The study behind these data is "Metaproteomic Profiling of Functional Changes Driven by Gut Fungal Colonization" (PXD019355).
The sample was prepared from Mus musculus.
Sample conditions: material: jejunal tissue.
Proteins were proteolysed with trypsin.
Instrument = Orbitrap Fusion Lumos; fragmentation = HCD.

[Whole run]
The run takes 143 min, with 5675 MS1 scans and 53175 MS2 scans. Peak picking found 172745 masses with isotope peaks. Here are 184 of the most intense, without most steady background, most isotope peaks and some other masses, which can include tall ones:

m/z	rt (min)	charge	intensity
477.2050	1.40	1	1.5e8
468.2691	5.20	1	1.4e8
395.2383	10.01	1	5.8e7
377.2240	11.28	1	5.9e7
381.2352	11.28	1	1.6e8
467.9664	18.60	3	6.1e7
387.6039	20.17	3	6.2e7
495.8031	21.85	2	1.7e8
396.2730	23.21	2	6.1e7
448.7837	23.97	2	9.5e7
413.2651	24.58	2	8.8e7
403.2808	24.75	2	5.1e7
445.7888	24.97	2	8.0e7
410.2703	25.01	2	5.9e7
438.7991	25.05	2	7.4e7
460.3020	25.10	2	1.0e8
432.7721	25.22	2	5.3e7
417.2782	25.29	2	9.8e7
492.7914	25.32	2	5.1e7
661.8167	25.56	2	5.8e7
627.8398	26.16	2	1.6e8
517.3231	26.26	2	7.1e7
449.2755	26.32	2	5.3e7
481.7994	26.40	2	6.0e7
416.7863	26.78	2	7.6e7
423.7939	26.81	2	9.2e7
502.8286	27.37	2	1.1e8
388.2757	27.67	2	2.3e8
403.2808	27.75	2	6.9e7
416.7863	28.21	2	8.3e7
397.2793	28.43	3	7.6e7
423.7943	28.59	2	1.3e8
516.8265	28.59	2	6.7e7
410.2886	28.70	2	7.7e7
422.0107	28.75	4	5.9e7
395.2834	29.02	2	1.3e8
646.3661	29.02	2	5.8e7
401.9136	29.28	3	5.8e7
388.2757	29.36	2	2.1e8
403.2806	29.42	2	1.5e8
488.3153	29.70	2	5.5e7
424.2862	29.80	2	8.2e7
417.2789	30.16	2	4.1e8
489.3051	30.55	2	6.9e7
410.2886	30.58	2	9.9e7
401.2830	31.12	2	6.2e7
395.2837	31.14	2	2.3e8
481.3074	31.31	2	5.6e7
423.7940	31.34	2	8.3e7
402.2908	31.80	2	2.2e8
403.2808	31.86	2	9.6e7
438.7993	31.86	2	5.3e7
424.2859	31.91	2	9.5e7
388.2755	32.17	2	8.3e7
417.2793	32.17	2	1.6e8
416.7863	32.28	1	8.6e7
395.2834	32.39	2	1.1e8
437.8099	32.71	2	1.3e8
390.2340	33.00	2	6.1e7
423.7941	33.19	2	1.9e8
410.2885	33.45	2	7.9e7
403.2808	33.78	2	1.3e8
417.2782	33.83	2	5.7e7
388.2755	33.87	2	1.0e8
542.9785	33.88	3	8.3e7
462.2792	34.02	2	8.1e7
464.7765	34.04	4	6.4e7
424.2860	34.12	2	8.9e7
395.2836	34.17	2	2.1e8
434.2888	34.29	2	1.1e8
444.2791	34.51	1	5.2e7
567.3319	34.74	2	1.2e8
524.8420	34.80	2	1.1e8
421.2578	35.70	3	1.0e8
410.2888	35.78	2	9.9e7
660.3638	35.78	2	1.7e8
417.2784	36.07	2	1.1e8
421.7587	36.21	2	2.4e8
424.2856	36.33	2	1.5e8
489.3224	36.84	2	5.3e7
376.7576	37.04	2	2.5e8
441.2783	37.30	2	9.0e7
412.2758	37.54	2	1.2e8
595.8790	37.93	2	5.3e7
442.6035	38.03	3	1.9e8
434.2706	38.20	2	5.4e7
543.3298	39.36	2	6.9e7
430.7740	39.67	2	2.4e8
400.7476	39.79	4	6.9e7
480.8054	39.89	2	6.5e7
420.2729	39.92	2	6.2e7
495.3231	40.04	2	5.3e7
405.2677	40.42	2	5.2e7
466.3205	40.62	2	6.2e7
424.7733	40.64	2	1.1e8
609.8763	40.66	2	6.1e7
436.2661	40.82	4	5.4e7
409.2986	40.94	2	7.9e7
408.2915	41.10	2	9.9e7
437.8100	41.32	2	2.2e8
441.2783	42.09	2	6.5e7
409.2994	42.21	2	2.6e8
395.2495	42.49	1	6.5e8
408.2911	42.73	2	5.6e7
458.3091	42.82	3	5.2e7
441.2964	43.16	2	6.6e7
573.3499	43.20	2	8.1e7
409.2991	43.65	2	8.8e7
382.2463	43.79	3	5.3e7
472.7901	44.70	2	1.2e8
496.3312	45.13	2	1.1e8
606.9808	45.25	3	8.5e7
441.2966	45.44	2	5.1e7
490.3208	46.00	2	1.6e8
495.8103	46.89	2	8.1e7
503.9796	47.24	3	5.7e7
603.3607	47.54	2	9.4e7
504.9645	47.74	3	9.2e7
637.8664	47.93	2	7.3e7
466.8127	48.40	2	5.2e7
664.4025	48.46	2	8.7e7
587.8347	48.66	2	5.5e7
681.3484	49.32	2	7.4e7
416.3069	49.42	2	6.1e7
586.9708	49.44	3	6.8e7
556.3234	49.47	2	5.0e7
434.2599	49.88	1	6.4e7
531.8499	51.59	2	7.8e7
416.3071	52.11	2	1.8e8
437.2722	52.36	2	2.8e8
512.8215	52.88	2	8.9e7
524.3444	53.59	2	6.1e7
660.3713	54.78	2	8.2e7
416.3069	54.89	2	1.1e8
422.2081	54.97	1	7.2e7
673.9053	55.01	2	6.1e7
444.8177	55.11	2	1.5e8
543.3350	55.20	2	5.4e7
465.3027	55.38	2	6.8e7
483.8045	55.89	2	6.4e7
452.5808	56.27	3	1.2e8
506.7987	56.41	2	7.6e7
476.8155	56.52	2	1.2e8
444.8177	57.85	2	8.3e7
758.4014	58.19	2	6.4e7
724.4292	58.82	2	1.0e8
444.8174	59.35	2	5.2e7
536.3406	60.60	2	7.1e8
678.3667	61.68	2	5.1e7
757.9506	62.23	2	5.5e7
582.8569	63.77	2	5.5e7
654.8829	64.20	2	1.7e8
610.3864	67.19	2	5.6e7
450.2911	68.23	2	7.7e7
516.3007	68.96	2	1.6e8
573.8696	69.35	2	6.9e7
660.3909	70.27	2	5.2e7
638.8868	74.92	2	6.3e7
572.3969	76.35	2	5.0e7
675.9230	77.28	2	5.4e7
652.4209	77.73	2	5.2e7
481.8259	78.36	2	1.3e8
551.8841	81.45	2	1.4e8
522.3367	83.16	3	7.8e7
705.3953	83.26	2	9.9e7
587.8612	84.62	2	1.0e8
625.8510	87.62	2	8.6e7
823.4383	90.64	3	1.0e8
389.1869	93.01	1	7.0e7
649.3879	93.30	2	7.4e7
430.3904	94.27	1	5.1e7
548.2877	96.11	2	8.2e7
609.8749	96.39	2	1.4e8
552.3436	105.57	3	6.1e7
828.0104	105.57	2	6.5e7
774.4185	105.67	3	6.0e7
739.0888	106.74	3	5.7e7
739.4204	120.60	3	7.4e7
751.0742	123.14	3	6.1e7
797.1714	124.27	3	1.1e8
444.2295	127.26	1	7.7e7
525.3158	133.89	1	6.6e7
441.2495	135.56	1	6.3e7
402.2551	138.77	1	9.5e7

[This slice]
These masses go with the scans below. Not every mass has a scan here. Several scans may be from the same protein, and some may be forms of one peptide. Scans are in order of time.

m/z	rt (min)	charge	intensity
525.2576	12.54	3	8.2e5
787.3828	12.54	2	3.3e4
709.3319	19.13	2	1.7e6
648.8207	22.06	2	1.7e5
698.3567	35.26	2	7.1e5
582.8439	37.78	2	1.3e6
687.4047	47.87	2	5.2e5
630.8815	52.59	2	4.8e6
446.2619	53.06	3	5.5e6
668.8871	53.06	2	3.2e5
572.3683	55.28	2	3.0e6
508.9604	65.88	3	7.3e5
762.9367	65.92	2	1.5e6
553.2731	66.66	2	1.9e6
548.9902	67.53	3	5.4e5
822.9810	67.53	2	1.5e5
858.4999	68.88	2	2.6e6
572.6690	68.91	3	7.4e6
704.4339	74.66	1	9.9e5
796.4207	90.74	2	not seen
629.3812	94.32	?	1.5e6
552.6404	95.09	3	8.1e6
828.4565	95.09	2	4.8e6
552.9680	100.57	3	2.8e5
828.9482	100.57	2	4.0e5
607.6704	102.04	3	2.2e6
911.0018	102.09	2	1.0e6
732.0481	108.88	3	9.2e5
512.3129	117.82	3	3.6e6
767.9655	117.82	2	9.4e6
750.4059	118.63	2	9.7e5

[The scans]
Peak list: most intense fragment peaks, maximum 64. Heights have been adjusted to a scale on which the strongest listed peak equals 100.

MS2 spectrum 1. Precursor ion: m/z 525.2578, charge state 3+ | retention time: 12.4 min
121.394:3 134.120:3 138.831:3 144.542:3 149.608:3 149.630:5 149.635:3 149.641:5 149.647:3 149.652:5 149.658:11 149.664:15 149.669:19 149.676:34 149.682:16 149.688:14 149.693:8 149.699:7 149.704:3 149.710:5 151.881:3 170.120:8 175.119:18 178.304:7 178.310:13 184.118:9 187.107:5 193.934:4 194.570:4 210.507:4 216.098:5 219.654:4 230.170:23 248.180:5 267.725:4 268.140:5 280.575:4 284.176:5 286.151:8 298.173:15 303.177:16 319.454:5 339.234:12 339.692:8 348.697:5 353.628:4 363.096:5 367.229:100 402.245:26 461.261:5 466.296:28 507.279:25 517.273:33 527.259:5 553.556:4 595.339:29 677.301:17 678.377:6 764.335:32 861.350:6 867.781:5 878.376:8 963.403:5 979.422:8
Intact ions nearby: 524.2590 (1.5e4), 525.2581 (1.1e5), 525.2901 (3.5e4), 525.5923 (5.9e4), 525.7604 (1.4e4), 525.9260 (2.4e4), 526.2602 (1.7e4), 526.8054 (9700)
Peak annotations: 175.12 y1, 303.18 y2, 402.25 y3, 517.27 y4, 677.30 y5, 764.34 y6, 878.38 y7, 979.42 y8, 367.23 b1, 184.12 b1(2+), 466.30 b2, 595.34 b3, 298.17 b3(2+), 348.70 b4(2+), 286.15 y2-NH3, 861.35 y7-NH3, 678.38 b4-H2O, 339.69 b4-H2O(2+), 339.23 a1, 216.10 internal TN, 363.10 internal SC[+57.0215]D, 230.17 whole tag
Best candidate: [+229.1629]-HVETNSC[+57.0215]DVQR
Probability correct: 0.99
Source protein: Villin-1 (Vil1, Q62468)

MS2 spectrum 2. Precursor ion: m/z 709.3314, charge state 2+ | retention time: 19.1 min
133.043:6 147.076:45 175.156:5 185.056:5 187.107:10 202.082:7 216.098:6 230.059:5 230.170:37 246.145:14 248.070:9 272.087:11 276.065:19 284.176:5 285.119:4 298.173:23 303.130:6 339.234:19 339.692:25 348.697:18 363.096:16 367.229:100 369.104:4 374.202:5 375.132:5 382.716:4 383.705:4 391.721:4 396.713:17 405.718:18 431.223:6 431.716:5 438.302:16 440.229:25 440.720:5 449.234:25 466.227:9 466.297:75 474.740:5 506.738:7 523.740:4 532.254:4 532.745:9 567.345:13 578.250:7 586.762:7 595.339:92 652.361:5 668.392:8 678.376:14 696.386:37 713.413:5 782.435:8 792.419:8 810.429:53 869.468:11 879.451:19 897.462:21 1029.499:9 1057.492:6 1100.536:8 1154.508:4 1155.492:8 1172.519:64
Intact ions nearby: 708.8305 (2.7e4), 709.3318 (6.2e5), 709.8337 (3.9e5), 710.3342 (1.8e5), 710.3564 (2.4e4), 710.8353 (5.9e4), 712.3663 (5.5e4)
Against scan 1, the neutral mass is about 156.10 Da lighter. The peaks in common include that scan's b1, b2 and b3. Shifted by that mass: that scan's y2 to 147.08 (y1 here), y3 to 246.15 (y2 here).
Peak annotations: 147.08 y1, 246.15 y2, 367.23 b1, 466.30 b2, 595.34 b3, 696.39 b4, 810.43 b5, 405.72 b5(2+), 897.46 b6, 449.23 b6(2+), 1057.49 b7, 1172.52 b8, 586.76 b8(2+), 678.38 b4-H2O, 792.42 b5-H2O, 396.71 b5-H2O(2+), 879.45 b6-H2O, 440.23 b6-H2O(2+), 440.72 b6-NH3(2+), 1154.51 b8-H2O, 1155.49 b8-NH3, 578.25 b8-NH3(2+), 339.23 a1, 438.30 a2, 567.35 a3, 668.39 a4, 782.44 a5, 869.47 a6, 1029.50 a7, 202.08 internal NS, 216.10 internal TN, 230.06 internal SC[+57.0215]-H2O, 248.07 internal SC[+57.0215], 276.07 internal C[+57.0215]D, 285.12 internal TNS-H2O, 303.13 internal TNS, 363.10 internal SC[+57.0215]D, 375.13 internal C[+57.0215]DV, 133.04 imm(C(cam)), 230.17 whole tag
Best candidate: [+229.1629]-HVETNSC[+57.0215]DVQ
Probability correct: 0.99
Source protein: Villin-1 (Vil1, Q62468)

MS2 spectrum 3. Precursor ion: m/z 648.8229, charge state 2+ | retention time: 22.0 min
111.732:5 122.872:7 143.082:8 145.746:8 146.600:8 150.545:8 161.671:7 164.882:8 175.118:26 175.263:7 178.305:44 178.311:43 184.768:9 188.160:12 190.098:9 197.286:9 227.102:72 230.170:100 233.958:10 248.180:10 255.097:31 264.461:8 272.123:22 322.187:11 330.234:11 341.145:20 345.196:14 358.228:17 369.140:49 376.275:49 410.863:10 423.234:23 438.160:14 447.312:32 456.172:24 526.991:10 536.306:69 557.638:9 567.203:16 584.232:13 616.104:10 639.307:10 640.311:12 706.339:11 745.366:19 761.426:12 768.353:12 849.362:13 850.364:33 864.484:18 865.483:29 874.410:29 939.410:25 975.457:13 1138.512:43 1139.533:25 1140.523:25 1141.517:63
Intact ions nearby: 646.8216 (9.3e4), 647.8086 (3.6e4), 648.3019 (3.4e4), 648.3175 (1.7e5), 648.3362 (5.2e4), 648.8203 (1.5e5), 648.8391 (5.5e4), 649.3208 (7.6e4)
Peak annotations: 175.12 y1, 322.19 y2, 423.23 y3, 639.31 y5, 768.35 y6, 939.41 y8, 358.23 b1, 745.37 b5, 874.41 b6, 975.46 b7, 330.23 a1, 640.31 parent-NH3(2+), 230.17 whole tag
Best candidate: [+229.1629]-QGNESETFR
Probability correct: 0.99
Source protein: Villin-1 (Vil1, Q62468)

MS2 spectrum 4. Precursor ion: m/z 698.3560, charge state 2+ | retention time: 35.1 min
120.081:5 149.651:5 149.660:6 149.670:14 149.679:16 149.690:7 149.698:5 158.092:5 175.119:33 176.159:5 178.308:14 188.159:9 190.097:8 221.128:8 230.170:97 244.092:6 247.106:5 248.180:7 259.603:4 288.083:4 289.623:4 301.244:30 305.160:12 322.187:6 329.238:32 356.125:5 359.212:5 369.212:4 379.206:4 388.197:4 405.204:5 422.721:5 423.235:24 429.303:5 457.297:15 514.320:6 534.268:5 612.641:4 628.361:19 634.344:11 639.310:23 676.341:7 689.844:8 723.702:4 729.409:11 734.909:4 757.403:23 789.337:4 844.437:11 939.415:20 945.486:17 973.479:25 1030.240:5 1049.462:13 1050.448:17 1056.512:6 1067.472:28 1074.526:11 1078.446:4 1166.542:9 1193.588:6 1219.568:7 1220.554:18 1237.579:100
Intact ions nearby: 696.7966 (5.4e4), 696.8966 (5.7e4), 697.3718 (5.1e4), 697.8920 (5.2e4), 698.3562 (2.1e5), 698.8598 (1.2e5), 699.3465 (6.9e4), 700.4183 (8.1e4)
Against scan 3, the neutral mass is about 99.07 Da heavier. Shared peaks include scan 3's y1, y2, y3, y5 and y8. Moved by the same mass: that scan's b1 to 457.30 (b2 here), b5 to 844.44 (b6 here), b6 to 973.48 (b7 here), b7 to 1074.53 (b8 here).
Peak annotations: 175.12 y1, 322.19 y2, 423.24 y3, 639.31 y5, 939.42 y8, 1067.47 y9, 329.24 b1, 457.30 b2, 514.32 b3, 628.36 b4, 757.40 b5, 844.44 b6, 973.48 b7, 1074.53 b8, 158.09 y1-NH3, 305.16 y2-NH3, 534.27 y4-H2O, 1049.46 y9-H2O, 1050.45 y9-NH3, 1056.51 b8-H2O, 301.24 a1, 429.30 a2, 729.41 a5, 945.49 a7, 689.84 parent-NH3(2+), 244.09 internal NE, 120.08 imm(F), 230.17 whole tag
Best candidate: [+229.1629]-VQGNESETFR
Probability correct: 0.99
Source protein: Villin-1 (Vil1, Q62468)

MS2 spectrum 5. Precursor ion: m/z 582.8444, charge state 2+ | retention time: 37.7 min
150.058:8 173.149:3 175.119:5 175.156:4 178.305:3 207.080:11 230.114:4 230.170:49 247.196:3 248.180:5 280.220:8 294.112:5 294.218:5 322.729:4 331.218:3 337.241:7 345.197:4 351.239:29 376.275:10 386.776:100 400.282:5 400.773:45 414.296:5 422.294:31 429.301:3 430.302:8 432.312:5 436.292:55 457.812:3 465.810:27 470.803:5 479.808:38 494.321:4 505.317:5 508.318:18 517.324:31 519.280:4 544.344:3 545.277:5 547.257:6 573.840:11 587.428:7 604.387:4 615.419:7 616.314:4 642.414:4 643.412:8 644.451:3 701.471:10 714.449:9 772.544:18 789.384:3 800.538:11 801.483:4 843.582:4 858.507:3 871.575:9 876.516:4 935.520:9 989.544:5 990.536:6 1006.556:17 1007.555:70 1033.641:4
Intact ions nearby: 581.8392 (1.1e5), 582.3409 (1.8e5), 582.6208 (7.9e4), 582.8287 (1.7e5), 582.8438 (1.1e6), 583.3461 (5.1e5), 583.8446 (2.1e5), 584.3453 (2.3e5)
Peak annotations: 150.06 y1, 207.08 y2, 294.11 y3, 587.43 b1, 644.45 b2, 701.47 b3, 800.54 b4, 400.77 b4(2+), 871.58 b5, 436.29 b5(2+), 479.81 b6(2+), 508.32 b7(2+), 470.80 b6-H2O(2+), 772.54 a4, 843.58 a5, 573.84 parent-H2O(2+), 230.17 whole tag
Best candidate: [+229.1629]-K[+229.1629]GGVASGM
Probability correct: 0.99
Source protein: Villin-1 (Vil1, Q62468) (or a close relative)

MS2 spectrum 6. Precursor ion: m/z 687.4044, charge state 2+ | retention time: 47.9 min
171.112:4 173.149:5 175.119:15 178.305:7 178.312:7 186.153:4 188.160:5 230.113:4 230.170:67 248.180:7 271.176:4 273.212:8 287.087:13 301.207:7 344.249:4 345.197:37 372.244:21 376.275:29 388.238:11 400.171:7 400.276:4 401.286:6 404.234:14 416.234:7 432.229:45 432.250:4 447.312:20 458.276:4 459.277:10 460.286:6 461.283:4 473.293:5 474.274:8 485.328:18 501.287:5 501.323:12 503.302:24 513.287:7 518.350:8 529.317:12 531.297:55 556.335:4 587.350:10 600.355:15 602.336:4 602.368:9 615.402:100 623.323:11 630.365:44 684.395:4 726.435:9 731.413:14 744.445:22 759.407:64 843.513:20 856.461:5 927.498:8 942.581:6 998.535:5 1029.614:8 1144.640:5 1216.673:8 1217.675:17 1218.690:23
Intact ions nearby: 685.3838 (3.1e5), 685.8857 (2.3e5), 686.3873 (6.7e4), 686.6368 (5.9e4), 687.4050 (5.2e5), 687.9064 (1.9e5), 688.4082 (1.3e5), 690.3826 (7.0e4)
Peak annotations: 376.28 y1, 447.31 y2, 518.35 y3, 615.40 y4, 744.45 y5, 843.51 y6, 942.58 y7, 1029.61 y8, 345.20 b1, 432.23 b2, 531.30 b3, 630.37 b4, 759.41 b5, 856.46 b6, 927.50 b7, 998.54 b8, 501.32 y3-NH3, 726.44 y5-H2O, 513.29 b3-H2O, 404.23 a2, 503.30 a3, 602.37 a4, 731.41 a5, 230.17 whole tag
Best candidate: [+229.1629]-DSVVEPAAK[+229.1629]
Probability correct: 0.99
Source protein: Villin-1 (Vil1, Q62468)

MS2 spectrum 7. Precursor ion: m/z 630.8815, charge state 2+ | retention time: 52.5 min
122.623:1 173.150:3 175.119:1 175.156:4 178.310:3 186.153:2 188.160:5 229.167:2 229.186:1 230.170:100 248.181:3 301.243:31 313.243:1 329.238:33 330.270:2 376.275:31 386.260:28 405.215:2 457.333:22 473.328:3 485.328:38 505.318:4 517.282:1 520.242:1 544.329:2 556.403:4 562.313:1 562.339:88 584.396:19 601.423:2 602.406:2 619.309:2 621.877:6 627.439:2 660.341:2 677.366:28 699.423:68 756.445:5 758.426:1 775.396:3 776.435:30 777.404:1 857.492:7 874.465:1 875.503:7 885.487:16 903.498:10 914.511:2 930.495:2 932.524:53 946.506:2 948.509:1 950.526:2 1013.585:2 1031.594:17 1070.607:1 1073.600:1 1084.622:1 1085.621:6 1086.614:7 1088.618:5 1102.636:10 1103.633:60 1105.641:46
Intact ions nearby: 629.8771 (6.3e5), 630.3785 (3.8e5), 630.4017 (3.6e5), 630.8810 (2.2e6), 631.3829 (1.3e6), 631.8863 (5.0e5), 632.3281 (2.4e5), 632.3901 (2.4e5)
Peak annotations: 376.28 y1, 505.32 y2, 562.34 y3, 677.37 y4, 776.44 y5, 875.50 y6, 932.52 y7, 329.24 b1, 386.26 b2, 485.33 b3, 584.40 b4, 699.42 b5, 756.45 b6, 885.49 b7, 544.33 y3-H2O, 660.34 y4-NH3, 758.43 y5-H2O, 857.49 y6-H2O, 914.51 y7-H2O, 301.24 a1, 457.33 a3, 556.40 a4, 621.88 parent-H2O(2+), 230.17 whole tag
Best candidate: [+229.1629]-VGVVDGEK[+229.1629]
Probability correct: 0.99
Source protein: Villin-1 (Vil1, Q62468)

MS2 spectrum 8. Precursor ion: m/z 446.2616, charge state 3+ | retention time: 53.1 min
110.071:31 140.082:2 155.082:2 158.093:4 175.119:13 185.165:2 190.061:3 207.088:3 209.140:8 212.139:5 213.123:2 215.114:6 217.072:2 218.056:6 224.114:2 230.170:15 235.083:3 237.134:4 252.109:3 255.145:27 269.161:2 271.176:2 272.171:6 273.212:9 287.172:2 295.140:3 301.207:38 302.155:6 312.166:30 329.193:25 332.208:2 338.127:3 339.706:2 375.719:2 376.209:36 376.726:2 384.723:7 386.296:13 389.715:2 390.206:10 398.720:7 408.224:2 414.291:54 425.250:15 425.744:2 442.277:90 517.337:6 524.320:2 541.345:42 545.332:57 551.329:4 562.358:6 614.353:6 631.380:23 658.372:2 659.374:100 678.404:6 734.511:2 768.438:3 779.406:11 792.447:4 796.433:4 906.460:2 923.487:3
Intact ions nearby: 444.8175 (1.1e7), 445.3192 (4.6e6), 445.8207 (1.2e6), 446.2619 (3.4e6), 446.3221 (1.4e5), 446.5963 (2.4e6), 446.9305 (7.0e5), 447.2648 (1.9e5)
Peak annotations: 175.12 y1, 272.17 y2, 329.19 y3, 442.28 y4, 541.35 y5, 271.18 y5(2+), 678.40 y6, 339.71 y6(2+), 792.45 y7, 923.49 y8, 301.21 b1, 414.29 b2, 545.33 b3, 659.37 b4, 796.43 b5, 398.72 b5(2+), 158.09 y1-NH3, 255.15 y2-NH3, 312.17 y3-NH3, 425.25 y4-NH3, 524.32 y5-NH3, 906.46 y8-NH3, 779.41 b5-NH3, 389.72 b5-H2O(2+), 390.21 b5-NH3(2+), 273.21 a1, 386.30 a2, 517.34 a3, 631.38 a4, 768.44 a5, 155.08 internal GP, 209.14 internal HV-CO, 224.11 internal NH-CO, 237.13 internal HV, 252.11 internal NH, 110.07 imm(H), 230.17 whole tag
Best candidate: [+229.1629]-AIMNHVLGPR
Probability correct: 0.99
Source protein: Villin-1 (Vil1, Q62468)

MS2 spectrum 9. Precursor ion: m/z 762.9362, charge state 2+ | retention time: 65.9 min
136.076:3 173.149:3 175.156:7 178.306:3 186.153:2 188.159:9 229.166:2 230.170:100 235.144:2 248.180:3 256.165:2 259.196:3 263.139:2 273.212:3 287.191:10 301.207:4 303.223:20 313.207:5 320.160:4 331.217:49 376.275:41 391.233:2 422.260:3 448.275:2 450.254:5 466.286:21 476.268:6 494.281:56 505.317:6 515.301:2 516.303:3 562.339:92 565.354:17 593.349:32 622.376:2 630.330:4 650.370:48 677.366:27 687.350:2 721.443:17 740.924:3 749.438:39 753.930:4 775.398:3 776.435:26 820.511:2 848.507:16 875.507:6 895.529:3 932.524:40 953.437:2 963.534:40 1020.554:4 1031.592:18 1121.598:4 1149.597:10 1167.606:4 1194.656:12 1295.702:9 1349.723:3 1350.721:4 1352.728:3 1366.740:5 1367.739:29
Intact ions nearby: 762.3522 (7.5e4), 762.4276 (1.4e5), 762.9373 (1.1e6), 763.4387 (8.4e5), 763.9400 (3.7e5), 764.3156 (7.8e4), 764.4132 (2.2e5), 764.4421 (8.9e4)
Compared with scan 7, the neutral mass is about 264.11 Da heavier. The peaks in common include that scan's y1, y2, y3, y4, y5, y6 and y7. Shifted by that mass: that scan's b1 to 593.35 (b3 here), b2 to 650.37 (b4 here), b3 to 749.44 (b5 here), b4 to 848.51 (b6 here), b5 to 963.53 (b7 here).
Peak annotations: 376.28 y1, 505.32 y2, 562.34 y3, 677.37 y4, 776.44 y5, 875.51 y6, 932.52 y7, 1031.59 y8, 516.30 y8(2+), 1194.66 y9, 331.22 b1, 494.28 b2, 593.35 b3, 650.37 b4, 749.44 b5, 848.51 b6, 963.53 b7, 1020.55 b8, 1149.60 b9, 476.27 b2-H2O, 303.22 a1, 466.29 a2, 565.35 a3, 622.38 a4, 721.44 a5, 820.51 a6, 1121.60 a9, 753.93 parent-H2O(2+), 235.14 internal YV-CO, 256.17 internal VGV, 263.14 internal YV, 320.16 internal YVG, 136.08 imm(Y), 230.17 whole tag
Best candidate: [+229.1629]-TYVGVVDGEK[+229.1629]
Probability correct: 0.99
Source protein: Villin-1 (Vil1, Q62468)

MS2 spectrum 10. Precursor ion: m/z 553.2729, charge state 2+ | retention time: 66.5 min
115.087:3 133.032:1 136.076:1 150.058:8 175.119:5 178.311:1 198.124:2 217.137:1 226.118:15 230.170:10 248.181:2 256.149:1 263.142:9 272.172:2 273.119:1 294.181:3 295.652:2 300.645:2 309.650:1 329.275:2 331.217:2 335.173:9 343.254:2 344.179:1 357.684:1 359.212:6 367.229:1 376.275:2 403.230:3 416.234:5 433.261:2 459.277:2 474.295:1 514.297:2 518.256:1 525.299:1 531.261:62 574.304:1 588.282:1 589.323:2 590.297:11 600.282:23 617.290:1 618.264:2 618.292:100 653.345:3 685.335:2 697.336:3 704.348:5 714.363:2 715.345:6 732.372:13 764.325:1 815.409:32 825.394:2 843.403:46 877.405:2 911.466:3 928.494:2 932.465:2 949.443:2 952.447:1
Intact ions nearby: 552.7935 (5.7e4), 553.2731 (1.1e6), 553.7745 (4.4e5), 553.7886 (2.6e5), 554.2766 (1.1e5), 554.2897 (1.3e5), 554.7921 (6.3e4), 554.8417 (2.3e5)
Peak annotations: 150.06 y1, 263.14 y2, 359.21 b1, 416.23 b2, 531.26 b3, 618.29 b4, 715.35 b5, 843.40 b6, 600.28 b4-H2O, 697.34 b5-H2O, 825.39 b6-H2O, 331.22 a1, 590.30 a4, 815.41 a6, 198.12 internal PQ-CO, 226.12 internal PQ, 230.17 whole tag
Best candidate: [+229.1629]-EGDSPQLM
Probability correct: 0.99
Source protein: Villin-1 (Vil1, Q62468)

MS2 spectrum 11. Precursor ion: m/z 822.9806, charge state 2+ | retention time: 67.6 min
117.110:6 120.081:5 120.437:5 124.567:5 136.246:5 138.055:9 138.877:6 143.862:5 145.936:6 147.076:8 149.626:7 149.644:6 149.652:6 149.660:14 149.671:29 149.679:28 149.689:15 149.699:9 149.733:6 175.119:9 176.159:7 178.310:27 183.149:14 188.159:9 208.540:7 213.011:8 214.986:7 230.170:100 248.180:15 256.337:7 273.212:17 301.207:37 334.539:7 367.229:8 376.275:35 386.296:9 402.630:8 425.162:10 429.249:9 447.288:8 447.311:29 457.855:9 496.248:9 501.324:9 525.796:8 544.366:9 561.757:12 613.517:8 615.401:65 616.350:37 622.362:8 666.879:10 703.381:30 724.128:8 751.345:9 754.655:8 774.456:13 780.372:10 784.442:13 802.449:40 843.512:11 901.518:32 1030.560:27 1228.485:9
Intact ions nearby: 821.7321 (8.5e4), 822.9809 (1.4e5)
Compared with scan 6, this peptide measures about 271.15 Da heavier. The peaks in common include that scan's y1, y2, y4 and y6. Shifted by that mass: scan 6's b1 to 616.35 (b4 here), b2 to 703.38 (b5 here), b3 to 802.45 (b6 here), b4 to 901.52 (b7 here), b5 to 1030.56 (b8 here).
Peak annotations: 376.28 y1, 447.31 y2, 615.40 y4, 843.51 y6, 301.21 b1, 501.32 b3, 616.35 b4, 703.38 b5, 802.45 b6, 901.52 b7, 1030.56 b8, 784.44 b6-H2O, 273.21 a1, 386.30 a2, 774.46 a6, 230.17 whole tag
Best candidate: [+229.1629]-AISDSVVEPAAK[+229.1629]
Probability correct: 0.99
Source protein: Villin-1 (Vil1, Q62468)

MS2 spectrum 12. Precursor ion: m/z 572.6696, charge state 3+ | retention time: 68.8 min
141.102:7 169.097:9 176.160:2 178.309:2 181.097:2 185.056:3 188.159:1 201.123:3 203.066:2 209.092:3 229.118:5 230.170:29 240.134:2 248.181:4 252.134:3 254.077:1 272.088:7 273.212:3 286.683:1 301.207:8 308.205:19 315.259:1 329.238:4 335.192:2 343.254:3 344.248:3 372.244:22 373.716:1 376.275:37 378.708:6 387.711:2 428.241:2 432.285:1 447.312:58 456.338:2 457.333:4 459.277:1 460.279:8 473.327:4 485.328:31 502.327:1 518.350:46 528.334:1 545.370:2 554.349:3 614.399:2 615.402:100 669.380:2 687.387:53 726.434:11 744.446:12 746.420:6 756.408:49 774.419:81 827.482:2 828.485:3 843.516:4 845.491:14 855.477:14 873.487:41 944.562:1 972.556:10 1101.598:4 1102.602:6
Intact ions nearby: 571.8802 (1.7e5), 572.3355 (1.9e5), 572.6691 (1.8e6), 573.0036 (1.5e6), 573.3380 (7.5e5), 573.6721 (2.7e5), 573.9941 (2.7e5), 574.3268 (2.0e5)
Against scan 11, this peptide measures about 71.04 Da heavier. Shared peaks include scan 11's b1, y1, y2, y4 and y6. Shifted by that mass: that scan's b4 to 687.39 (b5 here), b5 to 774.42 (b6 here), b6 to 873.49 (b7 here), b7 to 972.56 (b8 here), b8 to 1101.60 (b9 here).
Peak annotations: 376.28 y1, 447.31 y2, 518.35 y3, 615.40 y4, 308.21 y4(2+), 744.45 y5, 843.52 y6, 301.21 b1, 372.24 b2, 485.33 b3, 687.39 b5, 774.42 b6, 873.49 b7, 972.56 b8, 1101.60 b9, 726.43 y5-H2O, 554.35 b4-H2O, 669.38 b5-H2O, 756.41 b6-H2O, 855.48 b7-H2O, 273.21 a1, 344.25 a2, 457.33 a3, 746.42 a6, 845.49 a7, 944.56 a8, 141.10 internal PA-CO, 169.10 internal PA, 185.06 internal SD-H2O, 201.12 internal IS, 203.07 internal SD, 229.12 internal VE, 240.13 internal PAA, 230.17 whole tag, 1102.60 b9 isotope
Best candidate: [+229.1629]-AAISDSVVEPAAK[+229.1629]
Probability correct: 0.99
Source protein: Villin-1 (Vil1, Q62468)

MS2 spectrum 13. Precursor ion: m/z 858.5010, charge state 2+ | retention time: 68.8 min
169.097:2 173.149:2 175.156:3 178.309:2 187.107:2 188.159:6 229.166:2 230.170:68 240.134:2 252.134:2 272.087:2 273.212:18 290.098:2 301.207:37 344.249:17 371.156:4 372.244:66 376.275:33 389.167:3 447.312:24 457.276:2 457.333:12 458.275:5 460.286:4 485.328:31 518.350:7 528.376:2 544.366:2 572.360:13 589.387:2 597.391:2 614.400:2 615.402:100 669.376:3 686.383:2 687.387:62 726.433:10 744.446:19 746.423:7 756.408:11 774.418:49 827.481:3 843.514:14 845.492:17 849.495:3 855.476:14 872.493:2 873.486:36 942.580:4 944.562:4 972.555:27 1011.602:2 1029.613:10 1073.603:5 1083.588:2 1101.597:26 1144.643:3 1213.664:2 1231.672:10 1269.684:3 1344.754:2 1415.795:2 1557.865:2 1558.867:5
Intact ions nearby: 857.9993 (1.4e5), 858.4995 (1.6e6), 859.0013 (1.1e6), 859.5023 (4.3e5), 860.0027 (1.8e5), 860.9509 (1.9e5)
The same neutral mass as scan 12, at another charge and at about the same time. Shared peaks include that scan's b8, b9, y1, y2, y3, y4, y5 and y6.
Peak annotations: 376.28 y1, 447.31 y2, 518.35 y3, 615.40 y4, 744.45 y5, 843.51 y6, 942.58 y7, 1029.61 y8, 1144.64 y9, 1231.67 y10, 1344.75 y11, 1415.80 y12, 301.21 b1, 372.24 b2, 485.33 b3, 572.36 b4, 687.39 b5, 774.42 b6, 873.49 b7, 972.56 b8, 1101.60 b9, 1269.68 b11, 597.39 y4-H2O, 726.43 y5-H2O, 1011.60 y8-H2O, 1213.66 y10-H2O, 669.38 b5-H2O, 756.41 b6-H2O, 855.48 b7-H2O, 1083.59 b9-H2O, 273.21 a1, 344.25 a2, 457.33 a3, 544.37 a4, 746.42 a6, 845.49 a7, 944.56 a8, 1073.60 a9, 849.50 parent-H2O(2+), 169.10 internal PA, 187.11 internal SV, 240.13 internal PAA, 272.09 internal SDS-H2O, 290.10 internal SDS, 389.17 internal SDSV, 230.17 whole tag
Best candidate: [+229.1629]-AAISDSVVEPAAK[+229.1629]
Probability correct: 0.99
Source protein: Villin-1 (Vil1, Q62468)

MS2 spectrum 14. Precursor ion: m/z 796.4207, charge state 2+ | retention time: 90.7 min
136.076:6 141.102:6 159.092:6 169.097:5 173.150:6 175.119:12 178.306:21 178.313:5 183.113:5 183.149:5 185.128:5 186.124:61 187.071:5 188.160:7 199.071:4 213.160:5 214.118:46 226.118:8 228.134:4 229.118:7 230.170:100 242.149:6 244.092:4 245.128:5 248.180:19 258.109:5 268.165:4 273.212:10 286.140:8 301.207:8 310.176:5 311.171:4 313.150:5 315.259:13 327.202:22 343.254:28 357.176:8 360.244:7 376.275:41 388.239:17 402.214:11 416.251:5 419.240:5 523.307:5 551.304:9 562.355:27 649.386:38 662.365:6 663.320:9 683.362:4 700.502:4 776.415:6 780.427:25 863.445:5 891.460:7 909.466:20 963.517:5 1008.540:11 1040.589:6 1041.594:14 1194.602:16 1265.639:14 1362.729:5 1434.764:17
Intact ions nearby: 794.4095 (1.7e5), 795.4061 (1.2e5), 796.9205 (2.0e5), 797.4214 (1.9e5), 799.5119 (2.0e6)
Peak annotations: 376.28 y1, 562.36 y2, 649.39 y3, 780.43 y4, 909.47 y5, 1008.54 y6, 1194.60 y8, 1265.64 y9, 214.12 b2, 327.20 b3, 891.46 y5-H2O, 310.18 b3-NH3, 186.12 a2, 185.13 internal LA, 187.07 internal GE, 213.16 internal VL, 229.12 internal EV, 242.15 internal LAG, 258.11 internal AGE, 286.14 internal GEV, 357.18 internal AGEV, 159.09 imm(W), 230.17 whole tag
Best candidate: NVLAGEVEMSWK[+229.1629]
Probability correct: 0.99
Source protein: Villin-1 (Vil1, Q62468)

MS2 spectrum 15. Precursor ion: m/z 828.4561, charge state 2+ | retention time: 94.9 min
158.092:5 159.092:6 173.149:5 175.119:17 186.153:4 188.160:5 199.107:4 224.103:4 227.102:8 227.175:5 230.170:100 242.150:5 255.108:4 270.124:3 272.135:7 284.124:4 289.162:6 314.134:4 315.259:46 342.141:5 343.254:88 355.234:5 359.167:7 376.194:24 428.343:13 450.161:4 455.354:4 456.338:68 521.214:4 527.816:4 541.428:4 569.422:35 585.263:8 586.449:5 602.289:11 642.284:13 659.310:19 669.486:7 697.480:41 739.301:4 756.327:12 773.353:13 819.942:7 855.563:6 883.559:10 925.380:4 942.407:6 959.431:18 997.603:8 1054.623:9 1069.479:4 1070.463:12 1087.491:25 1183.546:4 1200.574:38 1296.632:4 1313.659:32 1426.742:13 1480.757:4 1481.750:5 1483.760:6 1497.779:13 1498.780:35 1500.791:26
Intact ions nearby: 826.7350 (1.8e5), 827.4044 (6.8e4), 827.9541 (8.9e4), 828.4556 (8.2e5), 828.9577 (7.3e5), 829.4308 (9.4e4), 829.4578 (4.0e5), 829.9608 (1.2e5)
Peak annotations: 175.12 y1, 289.16 y2, 376.19 y3, 602.29 y5, 659.31 y6, 773.35 y7, 959.43 y8, 1087.49 y9, 1200.57 y10, 1313.66 y11, 343.25 b1, 456.34 b2, 569.42 b3, 697.48 b4, 883.56 b5, 997.60 b6, 1054.62 b7, 158.09 y1-NH3, 272.14 y2-NH3, 359.17 y3-NH3, 585.26 y5-NH3, 642.28 y6-NH3, 756.33 y7-NH3, 942.41 y8-NH3, 1069.48 y9-H2O, 1070.46 y9-NH3, 1183.55 y10-NH3, 1296.63 y11-NH3, 315.26 a1, 428.34 a2, 541.43 a3, 669.49 a4, 855.56 a5, 819.94 parent-NH3(2+), 199.11 internal PE-CO, 227.10 internal PE, 227.18 internal II, 242.15 internal IQ, 284.12 internal GPE, 314.13 internal PES, 355.23 internal IIQ, 159.09 imm(W), 230.17 whole tag
Best candidate: [+229.1629]-LIIQWNGPESNR
Probability correct: 0.99
Source protein: Villin-1 (Vil1, Q62468)

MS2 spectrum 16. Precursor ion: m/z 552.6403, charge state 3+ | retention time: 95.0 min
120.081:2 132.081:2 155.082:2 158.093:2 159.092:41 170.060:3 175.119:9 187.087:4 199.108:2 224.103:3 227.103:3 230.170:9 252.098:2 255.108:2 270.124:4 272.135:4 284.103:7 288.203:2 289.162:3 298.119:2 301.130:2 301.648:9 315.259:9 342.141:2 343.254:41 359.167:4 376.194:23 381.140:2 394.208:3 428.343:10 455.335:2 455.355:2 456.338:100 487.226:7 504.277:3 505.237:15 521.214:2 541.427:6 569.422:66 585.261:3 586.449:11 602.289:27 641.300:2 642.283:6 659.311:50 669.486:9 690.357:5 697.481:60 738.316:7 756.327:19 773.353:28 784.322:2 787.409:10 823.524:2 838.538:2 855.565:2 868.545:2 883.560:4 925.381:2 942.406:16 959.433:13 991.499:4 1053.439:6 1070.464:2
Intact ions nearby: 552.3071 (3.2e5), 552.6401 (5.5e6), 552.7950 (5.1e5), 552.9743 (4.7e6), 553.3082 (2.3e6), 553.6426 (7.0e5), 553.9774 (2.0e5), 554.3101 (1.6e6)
Same neutral mass as scan 15, in a different charge state and at about the same time. Recurring here: scan 15's b5, y1, y2, y3, y5, y6, y7 and y8.
Peak annotations: 175.12 y1, 289.16 y2, 376.19 y3, 505.24 y4, 602.29 y5, 301.65 y5(2+), 659.31 y6, 773.35 y7, 959.43 y8, 343.25 b1, 456.34 b2, 569.42 b3, 697.48 b4, 883.56 b5, 158.09 y1-NH3, 272.14 y2-NH3, 359.17 y3-NH3, 487.23 y4-H2O, 585.26 y5-NH3, 641.30 y6-H2O, 642.28 y6-NH3, 756.33 y7-NH3, 942.41 y8-NH3, 1070.46 y9-NH3, 315.26 a1, 428.34 a2, 541.43 a3, 669.49 a4, 855.57 a5, 155.08 internal GP, 199.11 internal PE-CO, 227.10 internal PE, 301.13 internal WN, 159.09 imm(W), 230.17 whole tag
Best candidate: [+229.1629]-LIIQWNGPESNR
Probability correct: 0.99
Source protein: Villin-1 (Vil1, Q62468)

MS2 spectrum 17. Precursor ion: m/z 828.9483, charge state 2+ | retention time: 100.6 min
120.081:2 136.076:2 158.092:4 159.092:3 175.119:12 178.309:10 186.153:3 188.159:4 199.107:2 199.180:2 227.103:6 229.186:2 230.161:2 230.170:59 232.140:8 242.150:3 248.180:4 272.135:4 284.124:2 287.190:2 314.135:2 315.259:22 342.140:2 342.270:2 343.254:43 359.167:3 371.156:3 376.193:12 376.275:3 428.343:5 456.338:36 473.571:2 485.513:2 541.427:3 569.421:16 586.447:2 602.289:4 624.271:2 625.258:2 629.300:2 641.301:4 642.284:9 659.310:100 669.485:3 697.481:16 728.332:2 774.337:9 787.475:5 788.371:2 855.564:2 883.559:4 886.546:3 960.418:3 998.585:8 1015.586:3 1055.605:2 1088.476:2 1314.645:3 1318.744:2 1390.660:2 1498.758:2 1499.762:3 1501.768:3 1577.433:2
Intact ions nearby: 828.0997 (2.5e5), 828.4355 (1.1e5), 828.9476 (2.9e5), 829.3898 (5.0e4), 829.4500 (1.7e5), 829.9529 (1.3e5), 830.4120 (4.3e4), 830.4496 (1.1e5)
Compared with scan 16, this peptide measures about 0.98 Da heavier. The peaks in common include scan 16's b2, b3, b4, b5, y1, y3, y5 and y6. Moved by the same mass: scan 16's y7 to 774.34, y8 to 960.42.
Peak annotations: 175.12 y1, 376.19 y3, 602.29 y5, 659.31 y6, 774.34 y7, 960.42 y8, 1088.48 y9, 1314.65 y11, 343.25 b1, 456.34 b2, 569.42 b3, 697.48 b4, 883.56 b5, 998.59 b6, 1055.61 b7, 158.09 y1-NH3, 272.14 y2-NH3, 359.17 y3-NH3, 641.30 y6-H2O, 642.28 y6-NH3, 315.26 a1, 428.34 a2, 541.43 a3, 669.49 a4, 855.56 a5, 199.11 internal PE-CO, 227.10 internal PE, 242.15 internal IQ, 284.12 internal GPE, 314.14 internal PES, 371.16 internal GPES, 159.09 imm(W), 230.17 whole tag
Best candidate: [+229.1629]-LIIQWN[+0.9840]GPESNR
Probability correct: 0.99
Source protein: Villin-1 (Vil1, Q62468)

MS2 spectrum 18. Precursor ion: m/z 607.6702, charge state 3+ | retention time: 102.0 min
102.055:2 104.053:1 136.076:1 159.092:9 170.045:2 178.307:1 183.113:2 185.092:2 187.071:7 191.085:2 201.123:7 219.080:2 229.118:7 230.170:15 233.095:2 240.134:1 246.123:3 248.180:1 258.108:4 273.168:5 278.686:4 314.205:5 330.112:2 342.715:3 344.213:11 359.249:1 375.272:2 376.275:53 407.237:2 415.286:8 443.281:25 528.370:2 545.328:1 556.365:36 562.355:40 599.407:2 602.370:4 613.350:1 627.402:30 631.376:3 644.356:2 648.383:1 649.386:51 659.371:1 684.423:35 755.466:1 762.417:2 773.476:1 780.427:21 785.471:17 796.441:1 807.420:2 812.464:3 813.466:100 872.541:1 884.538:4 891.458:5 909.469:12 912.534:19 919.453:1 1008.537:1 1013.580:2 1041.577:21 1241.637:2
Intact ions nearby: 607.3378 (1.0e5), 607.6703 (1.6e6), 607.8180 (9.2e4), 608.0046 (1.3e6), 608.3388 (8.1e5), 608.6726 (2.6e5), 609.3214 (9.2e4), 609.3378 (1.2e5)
Compared with scan 14, the neutral mass is about 229.16 Da heavier. Recurring here: scan 14's y1, y2, y3, y4, y5 and y6. Moved by the same mass: scan 14's b2 to 443.28, b3 to 556.37.
Peak annotations: 376.28 y1, 562.36 y2, 649.39 y3, 780.43 y4, 909.47 y5, 1008.54 y6, 344.21 b1, 443.28 b2, 556.37 b3, 627.40 b4, 684.42 b5, 813.47 b6, 912.53 b7, 1041.58 b8, 359.25 y1-NH3, 545.33 y2-NH3, 273.17 y2-NH3(2+), 631.38 y3-H2O, 762.42 y4-H2O, 891.46 y5-H2O, 796.44 b6-NH3, 1241.64 b10-H2O, 415.29 a2, 528.37 a3, 599.41 a4, 785.47 a6, 884.54 a7, 1013.58 a8, 187.07 internal GE, 191.09 internal MS-CO, 201.12 internal EV-CO, 219.08 internal MS, 229.12 internal EV, 258.11 internal AGE, 102.06 imm(E), 104.05 imm(M), 159.09 imm(W), 230.17 whole tag
Best candidate: [+229.1629]-NVLAGEVEMSWK[+229.1629]
Probability correct: 0.99
Source protein: Villin-1 (Vil1, Q62468)

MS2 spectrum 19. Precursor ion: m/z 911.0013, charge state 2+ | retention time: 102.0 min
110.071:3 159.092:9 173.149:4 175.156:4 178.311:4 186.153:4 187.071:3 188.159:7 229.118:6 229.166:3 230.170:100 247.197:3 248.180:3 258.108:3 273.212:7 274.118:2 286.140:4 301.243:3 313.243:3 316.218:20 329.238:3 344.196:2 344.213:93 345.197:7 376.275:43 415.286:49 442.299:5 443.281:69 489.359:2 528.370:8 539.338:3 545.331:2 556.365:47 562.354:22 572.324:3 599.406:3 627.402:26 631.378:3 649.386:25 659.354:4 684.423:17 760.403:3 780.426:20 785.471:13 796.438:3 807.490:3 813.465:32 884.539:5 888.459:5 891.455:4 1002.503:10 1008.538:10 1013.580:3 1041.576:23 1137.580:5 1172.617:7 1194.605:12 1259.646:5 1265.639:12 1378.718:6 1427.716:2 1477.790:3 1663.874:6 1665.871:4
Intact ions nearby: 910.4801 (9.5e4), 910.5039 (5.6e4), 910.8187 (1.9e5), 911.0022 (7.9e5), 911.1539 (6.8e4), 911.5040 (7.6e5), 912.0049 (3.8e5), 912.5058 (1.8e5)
The same neutral mass as scan 18, at another charge and at about the same time. The peaks in common include scan 18's b5, b6, b8, y1, y2, y3, y4 and y6.
Peak annotations: 376.28 y1, 562.35 y2, 649.39 y3, 780.43 y4, 1008.54 y6, 1137.58 y7, 1194.61 y8, 1265.64 y9, 1378.72 y10, 1477.79 y11, 344.21 b1, 443.28 b2, 556.37 b3, 627.40 b4, 684.42 b5, 813.47 b6, 1041.58 b8, 1172.62 b9, 1259.65 b10, 545.33 y2-NH3, 631.38 y3-H2O, 891.46 y5-H2O, 539.34 b3-NH3, 796.44 b6-NH3, 1427.72 b11-H2O, 316.22 a1, 415.29 a2, 528.37 a3, 599.41 a4, 785.47 a6, 1013.58 a8, 187.07 internal GE, 229.12 internal EV, 258.11 internal AGE, 274.12 internal SW, 286.14 internal GEV, 159.09 imm(W), 230.17 whole tag
Best candidate: [+229.1629]-NVLAGEVEMSWK[+229.1629]
Probability correct: 0.99
Source protein: Villin-1 (Vil1, Q62468)
Another precursor seems to contribute: [+229.1629]-VNESTQNWHQLENIGNFIK[+229.1629]/3 at m/z 910.48, with 489.36 y2, 572.32 b3, 659.35 b4, 760.40 b5, 807.49 y5, 888.46 b6, 1002.50 b7

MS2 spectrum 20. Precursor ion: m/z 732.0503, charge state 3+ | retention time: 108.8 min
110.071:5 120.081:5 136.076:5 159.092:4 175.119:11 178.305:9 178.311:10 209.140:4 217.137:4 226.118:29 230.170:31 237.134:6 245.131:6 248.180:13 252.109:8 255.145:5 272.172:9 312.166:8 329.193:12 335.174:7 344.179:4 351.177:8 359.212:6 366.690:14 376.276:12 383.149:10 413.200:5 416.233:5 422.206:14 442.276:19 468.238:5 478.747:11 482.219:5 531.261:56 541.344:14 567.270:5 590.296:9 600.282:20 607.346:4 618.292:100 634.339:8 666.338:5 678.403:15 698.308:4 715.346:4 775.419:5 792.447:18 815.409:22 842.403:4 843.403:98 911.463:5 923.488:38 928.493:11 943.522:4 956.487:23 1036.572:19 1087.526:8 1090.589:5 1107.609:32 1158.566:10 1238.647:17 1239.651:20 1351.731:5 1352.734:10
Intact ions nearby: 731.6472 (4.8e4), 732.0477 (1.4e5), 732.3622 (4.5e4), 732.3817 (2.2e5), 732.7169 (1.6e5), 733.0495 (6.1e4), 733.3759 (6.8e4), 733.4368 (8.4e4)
Relative to scan 8, the neutral mass is about 857.37 Da heavier. Recurring here: scan 8's y1, y2, y3, y4, y5, y6, y7 and y8. Moved by the same mass: scan 8's b1 to 1158.57 (b9 here).
Peak annotations: 175.12 y1, 272.17 y2, 329.19 y3, 442.28 y4, 541.34 y5, 678.40 y6, 792.45 y7, 923.49 y8, 1036.57 y9, 1107.61 y10, 1238.65 y11, 1351.73 y12, 359.21 b1, 416.23 b2, 531.26 b3, 618.29 b4, 715.35 b5, 843.40 b6, 956.49 b7, 1087.53 b8, 1158.57 b9, 255.15 y2-NH3, 312.17 y3-NH3, 775.42 y7-NH3, 1090.59 y10-NH3, 600.28 b4-H2O, 590.30 a4, 815.41 a6, 928.49 a7, 209.14 internal HV-CO, 217.14 internal LM-CO, 226.12 internal PQ, 237.13 internal HV, 245.13 internal LM, 252.11 internal NH, 351.18 internal NHV, 383.15 internal MNH, 482.22 internal MNHV, 110.07 imm(H), 230.17 whole tag, 1239.65 y11 isotope
Best candidate: [+229.1629]-EGDSPQLMAIMNHVLGPR
Probability correct: 0.99
Source protein: Villin-1 (Vil1, Q62468)

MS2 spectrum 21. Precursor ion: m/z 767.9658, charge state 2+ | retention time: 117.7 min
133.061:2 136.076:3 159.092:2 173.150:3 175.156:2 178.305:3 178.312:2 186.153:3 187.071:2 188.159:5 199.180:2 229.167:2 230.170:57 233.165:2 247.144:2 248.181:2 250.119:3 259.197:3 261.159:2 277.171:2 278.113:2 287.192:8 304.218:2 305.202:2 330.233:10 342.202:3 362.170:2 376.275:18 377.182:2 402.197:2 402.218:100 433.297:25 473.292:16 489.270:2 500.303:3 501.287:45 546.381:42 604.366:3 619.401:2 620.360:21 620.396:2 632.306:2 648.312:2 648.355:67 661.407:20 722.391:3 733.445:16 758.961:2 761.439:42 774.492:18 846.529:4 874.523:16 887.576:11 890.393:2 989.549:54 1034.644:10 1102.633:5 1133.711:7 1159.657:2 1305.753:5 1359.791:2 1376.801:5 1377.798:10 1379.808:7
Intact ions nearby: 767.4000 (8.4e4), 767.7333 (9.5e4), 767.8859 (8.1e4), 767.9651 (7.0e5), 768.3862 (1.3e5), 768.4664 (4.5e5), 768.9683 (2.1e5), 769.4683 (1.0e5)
Peak annotations: 376.28 y1, 433.30 y2, 546.38 y3, 661.41 y4, 774.49 y5, 887.58 y6, 1034.64 y7, 1133.71 y8, 287.19 b1, 402.22 b2, 501.29 b3, 648.36 b4, 761.44 b5, 874.52 b6, 989.55 b7, 1102.63 b8, 1159.66 b9, 259.20 a1, 473.29 a3, 620.36 a4, 733.45 a5, 846.53 a6, 758.96 parent-H2O(2+), 233.17 internal FL-CO, 247.14 internal VF, 261.16 internal FL, 342.20 internal LLD, 362.17 internal DVF, 489.27 internal FLLD, 230.17 whole tag
Best candidate: [+229.1629]-GDVFLLDLGK[+229.1629]
Probability correct: 0.99
Source protein: Villin-1 (Vil1, Q62468)

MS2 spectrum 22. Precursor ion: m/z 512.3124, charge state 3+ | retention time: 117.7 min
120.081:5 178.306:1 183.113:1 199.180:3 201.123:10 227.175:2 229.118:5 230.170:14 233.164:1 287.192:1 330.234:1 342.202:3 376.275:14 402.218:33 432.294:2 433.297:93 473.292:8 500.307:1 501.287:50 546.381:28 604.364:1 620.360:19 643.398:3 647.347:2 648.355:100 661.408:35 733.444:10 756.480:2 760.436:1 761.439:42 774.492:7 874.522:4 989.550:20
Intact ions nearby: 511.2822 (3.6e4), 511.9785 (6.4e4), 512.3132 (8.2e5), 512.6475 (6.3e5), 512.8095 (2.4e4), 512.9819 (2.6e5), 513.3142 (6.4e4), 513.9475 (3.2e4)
The same neutral mass as scan 21, at another charge and at about the same time. The peaks in common include scan 21's b5, b6, b7, y1, y2, y3, y4 and y5.
Peak annotations: 376.28 y1, 433.30 y2, 546.38 y3, 661.41 y4, 774.49 y5, 287.19 b1, 402.22 b2, 501.29 b3, 648.36 b4, 761.44 b5, 874.52 b6, 989.55 b7, 643.40 y4-H2O, 756.48 y5-H2O, 473.29 a3, 620.36 a4, 733.44 a5, 199.18 internal LL-CO, 201.12 internal LD-CO, 227.18 internal LL, 229.12 internal LD, 342.20 internal LLD, 120.08 imm(F), 230.17 whole tag
Best candidate: [+229.1629]-GDVFLLDLGK[+229.1629]
Probability correct: 0.99
Source protein: Villin-1 (Vil1, Q62468)

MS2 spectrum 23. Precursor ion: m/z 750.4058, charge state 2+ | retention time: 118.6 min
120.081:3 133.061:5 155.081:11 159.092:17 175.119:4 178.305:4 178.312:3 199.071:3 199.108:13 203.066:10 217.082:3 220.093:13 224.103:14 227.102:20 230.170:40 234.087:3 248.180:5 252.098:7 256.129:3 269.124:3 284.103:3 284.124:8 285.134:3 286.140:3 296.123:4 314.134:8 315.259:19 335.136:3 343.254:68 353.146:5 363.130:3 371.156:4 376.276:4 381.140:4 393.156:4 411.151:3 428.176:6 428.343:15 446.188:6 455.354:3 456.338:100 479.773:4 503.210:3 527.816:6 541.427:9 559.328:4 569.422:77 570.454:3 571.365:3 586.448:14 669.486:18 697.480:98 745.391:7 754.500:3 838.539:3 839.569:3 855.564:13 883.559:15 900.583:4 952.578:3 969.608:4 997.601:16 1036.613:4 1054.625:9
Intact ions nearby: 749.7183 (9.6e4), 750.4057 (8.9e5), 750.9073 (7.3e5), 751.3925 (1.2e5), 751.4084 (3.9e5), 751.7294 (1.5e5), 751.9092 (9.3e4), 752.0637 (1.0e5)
Against scan 15, this peptide measures about 156.10 Da lighter. Recurring here: that scan's b1, b2, b3, b4, b5, b6 and b7. Shifted by that mass: scan 15's y2 to 133.06 (y1 here), y3 to 220.09 (y2 here), y5 to 446.19 (y4 here), y6 to 503.21 (y5 here).
Peak annotations: 133.06 y1, 220.09 y2, 446.19 y4, 503.21 y5, 343.25 b1, 456.34 b2, 569.42 b3, 697.48 b4, 883.56 b5, 997.60 b6, 1054.63 b7, 203.07 y2-NH3, 428.18 y4-H2O, 1036.61 b7-H2O, 315.26 a1, 428.34 a2, 541.43 a3, 669.49 a4, 855.56 a5, 969.61 a6, 155.08 internal GP, 199.07 internal ES-H2O, 199.11 internal PE-CO, 217.08 internal ES, 227.10 internal PE, 269.12 internal NGP, 284.12 internal GPE, 296.12 internal PES-H2O, 314.13 internal PES, 371.16 internal GPES, 159.09 imm(W), 230.17 whole tag
Best candidate: [+229.1629]-LIIQWNGPESN
Probability correct: 0.99
Source protein: Villin-1 (Vil1, Q62468)

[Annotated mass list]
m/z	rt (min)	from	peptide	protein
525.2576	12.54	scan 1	[+229.1629]-HVETNSC[+57.0215]DVQR	Vil1
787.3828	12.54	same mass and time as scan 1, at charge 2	[+229.1629]-HVETNSC[+57.0215]DVQR	Vil1
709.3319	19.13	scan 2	[+229.1629]-HVETNSC[+57.0215]DVQ	Vil1
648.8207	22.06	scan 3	[+229.1629]-QGNESETFR	Vil1
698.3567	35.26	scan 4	[+229.1629]-VQGNESETFR	Vil1
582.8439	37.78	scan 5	[+229.1629]-K[+229.1629]GGVASGM	Vil1 (or a close relative)
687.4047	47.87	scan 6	[+229.1629]-DSVVEPAAK[+229.1629]	Vil1
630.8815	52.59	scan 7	[+229.1629]-VGVVDGEK[+229.1629]	Vil1
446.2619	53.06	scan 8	[+229.1629]-AIMNHVLGPR	Vil1
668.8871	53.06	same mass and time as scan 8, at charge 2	[+229.1629]-AIMNHVLGPR	Vil1
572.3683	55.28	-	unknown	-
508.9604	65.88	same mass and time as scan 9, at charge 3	[+229.1629]-TYVGVVDGEK[+229.1629]	Vil1
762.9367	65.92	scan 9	[+229.1629]-TYVGVVDGEK[+229.1629]	Vil1
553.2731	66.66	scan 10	[+229.1629]-EGDSPQLM	Vil1
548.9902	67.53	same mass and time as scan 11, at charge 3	[+229.1629]-AISDSVVEPAAK[+229.1629]	Vil1
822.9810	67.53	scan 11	[+229.1629]-AISDSVVEPAAK[+229.1629]	Vil1
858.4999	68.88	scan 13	[+229.1629]-AAISDSVVEPAAK[+229.1629]	Vil1
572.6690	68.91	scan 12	[+229.1629]-AAISDSVVEPAAK[+229.1629]	Vil1
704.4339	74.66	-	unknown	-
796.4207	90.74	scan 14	NVLAGEVEMSWK[+229.1629]	Vil1
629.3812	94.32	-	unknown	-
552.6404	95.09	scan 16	[+229.1629]-LIIQWNGPESNR	Vil1
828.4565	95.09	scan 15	[+229.1629]-LIIQWNGPESNR	Vil1
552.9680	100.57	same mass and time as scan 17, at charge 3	[+229.1629]-LIIQWN[+0.9840]GPESNR	Vil1
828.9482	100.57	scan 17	[+229.1629]-LIIQWN[+0.9840]GPESNR	Vil1
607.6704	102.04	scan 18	[+229.1629]-NVLAGEVEMSWK[+229.1629]	Vil1
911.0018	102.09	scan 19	[+229.1629]-NVLAGEVEMSWK[+229.1629]	Vil1
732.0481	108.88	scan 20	[+229.1629]-EGDSPQLMAIMNHVLGPR	Vil1
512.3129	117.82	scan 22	[+229.1629]-GDVFLLDLGK[+229.1629]	Vil1
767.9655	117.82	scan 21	[+229.1629]-GDVFLLDLGK[+229.1629]	Vil1
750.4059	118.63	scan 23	[+229.1629]-LIIQWNGPESN	Vil1

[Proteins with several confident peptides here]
- Scans 1, 2, 3, 4, 5, 6, 7, 8, 9, 10, 11, 12, 13, 14, 15, 16, 17, 18, 19, 20, 21, 22 and 23: 17 peptides of Villin-1 (Vil1, Q62468). These scans cover residues 99-108, 119-126, 128-138, 147-158, 163-184, 206-233 and 238-250 of its 827 residues. 1 of the peptides could also come from a close relative.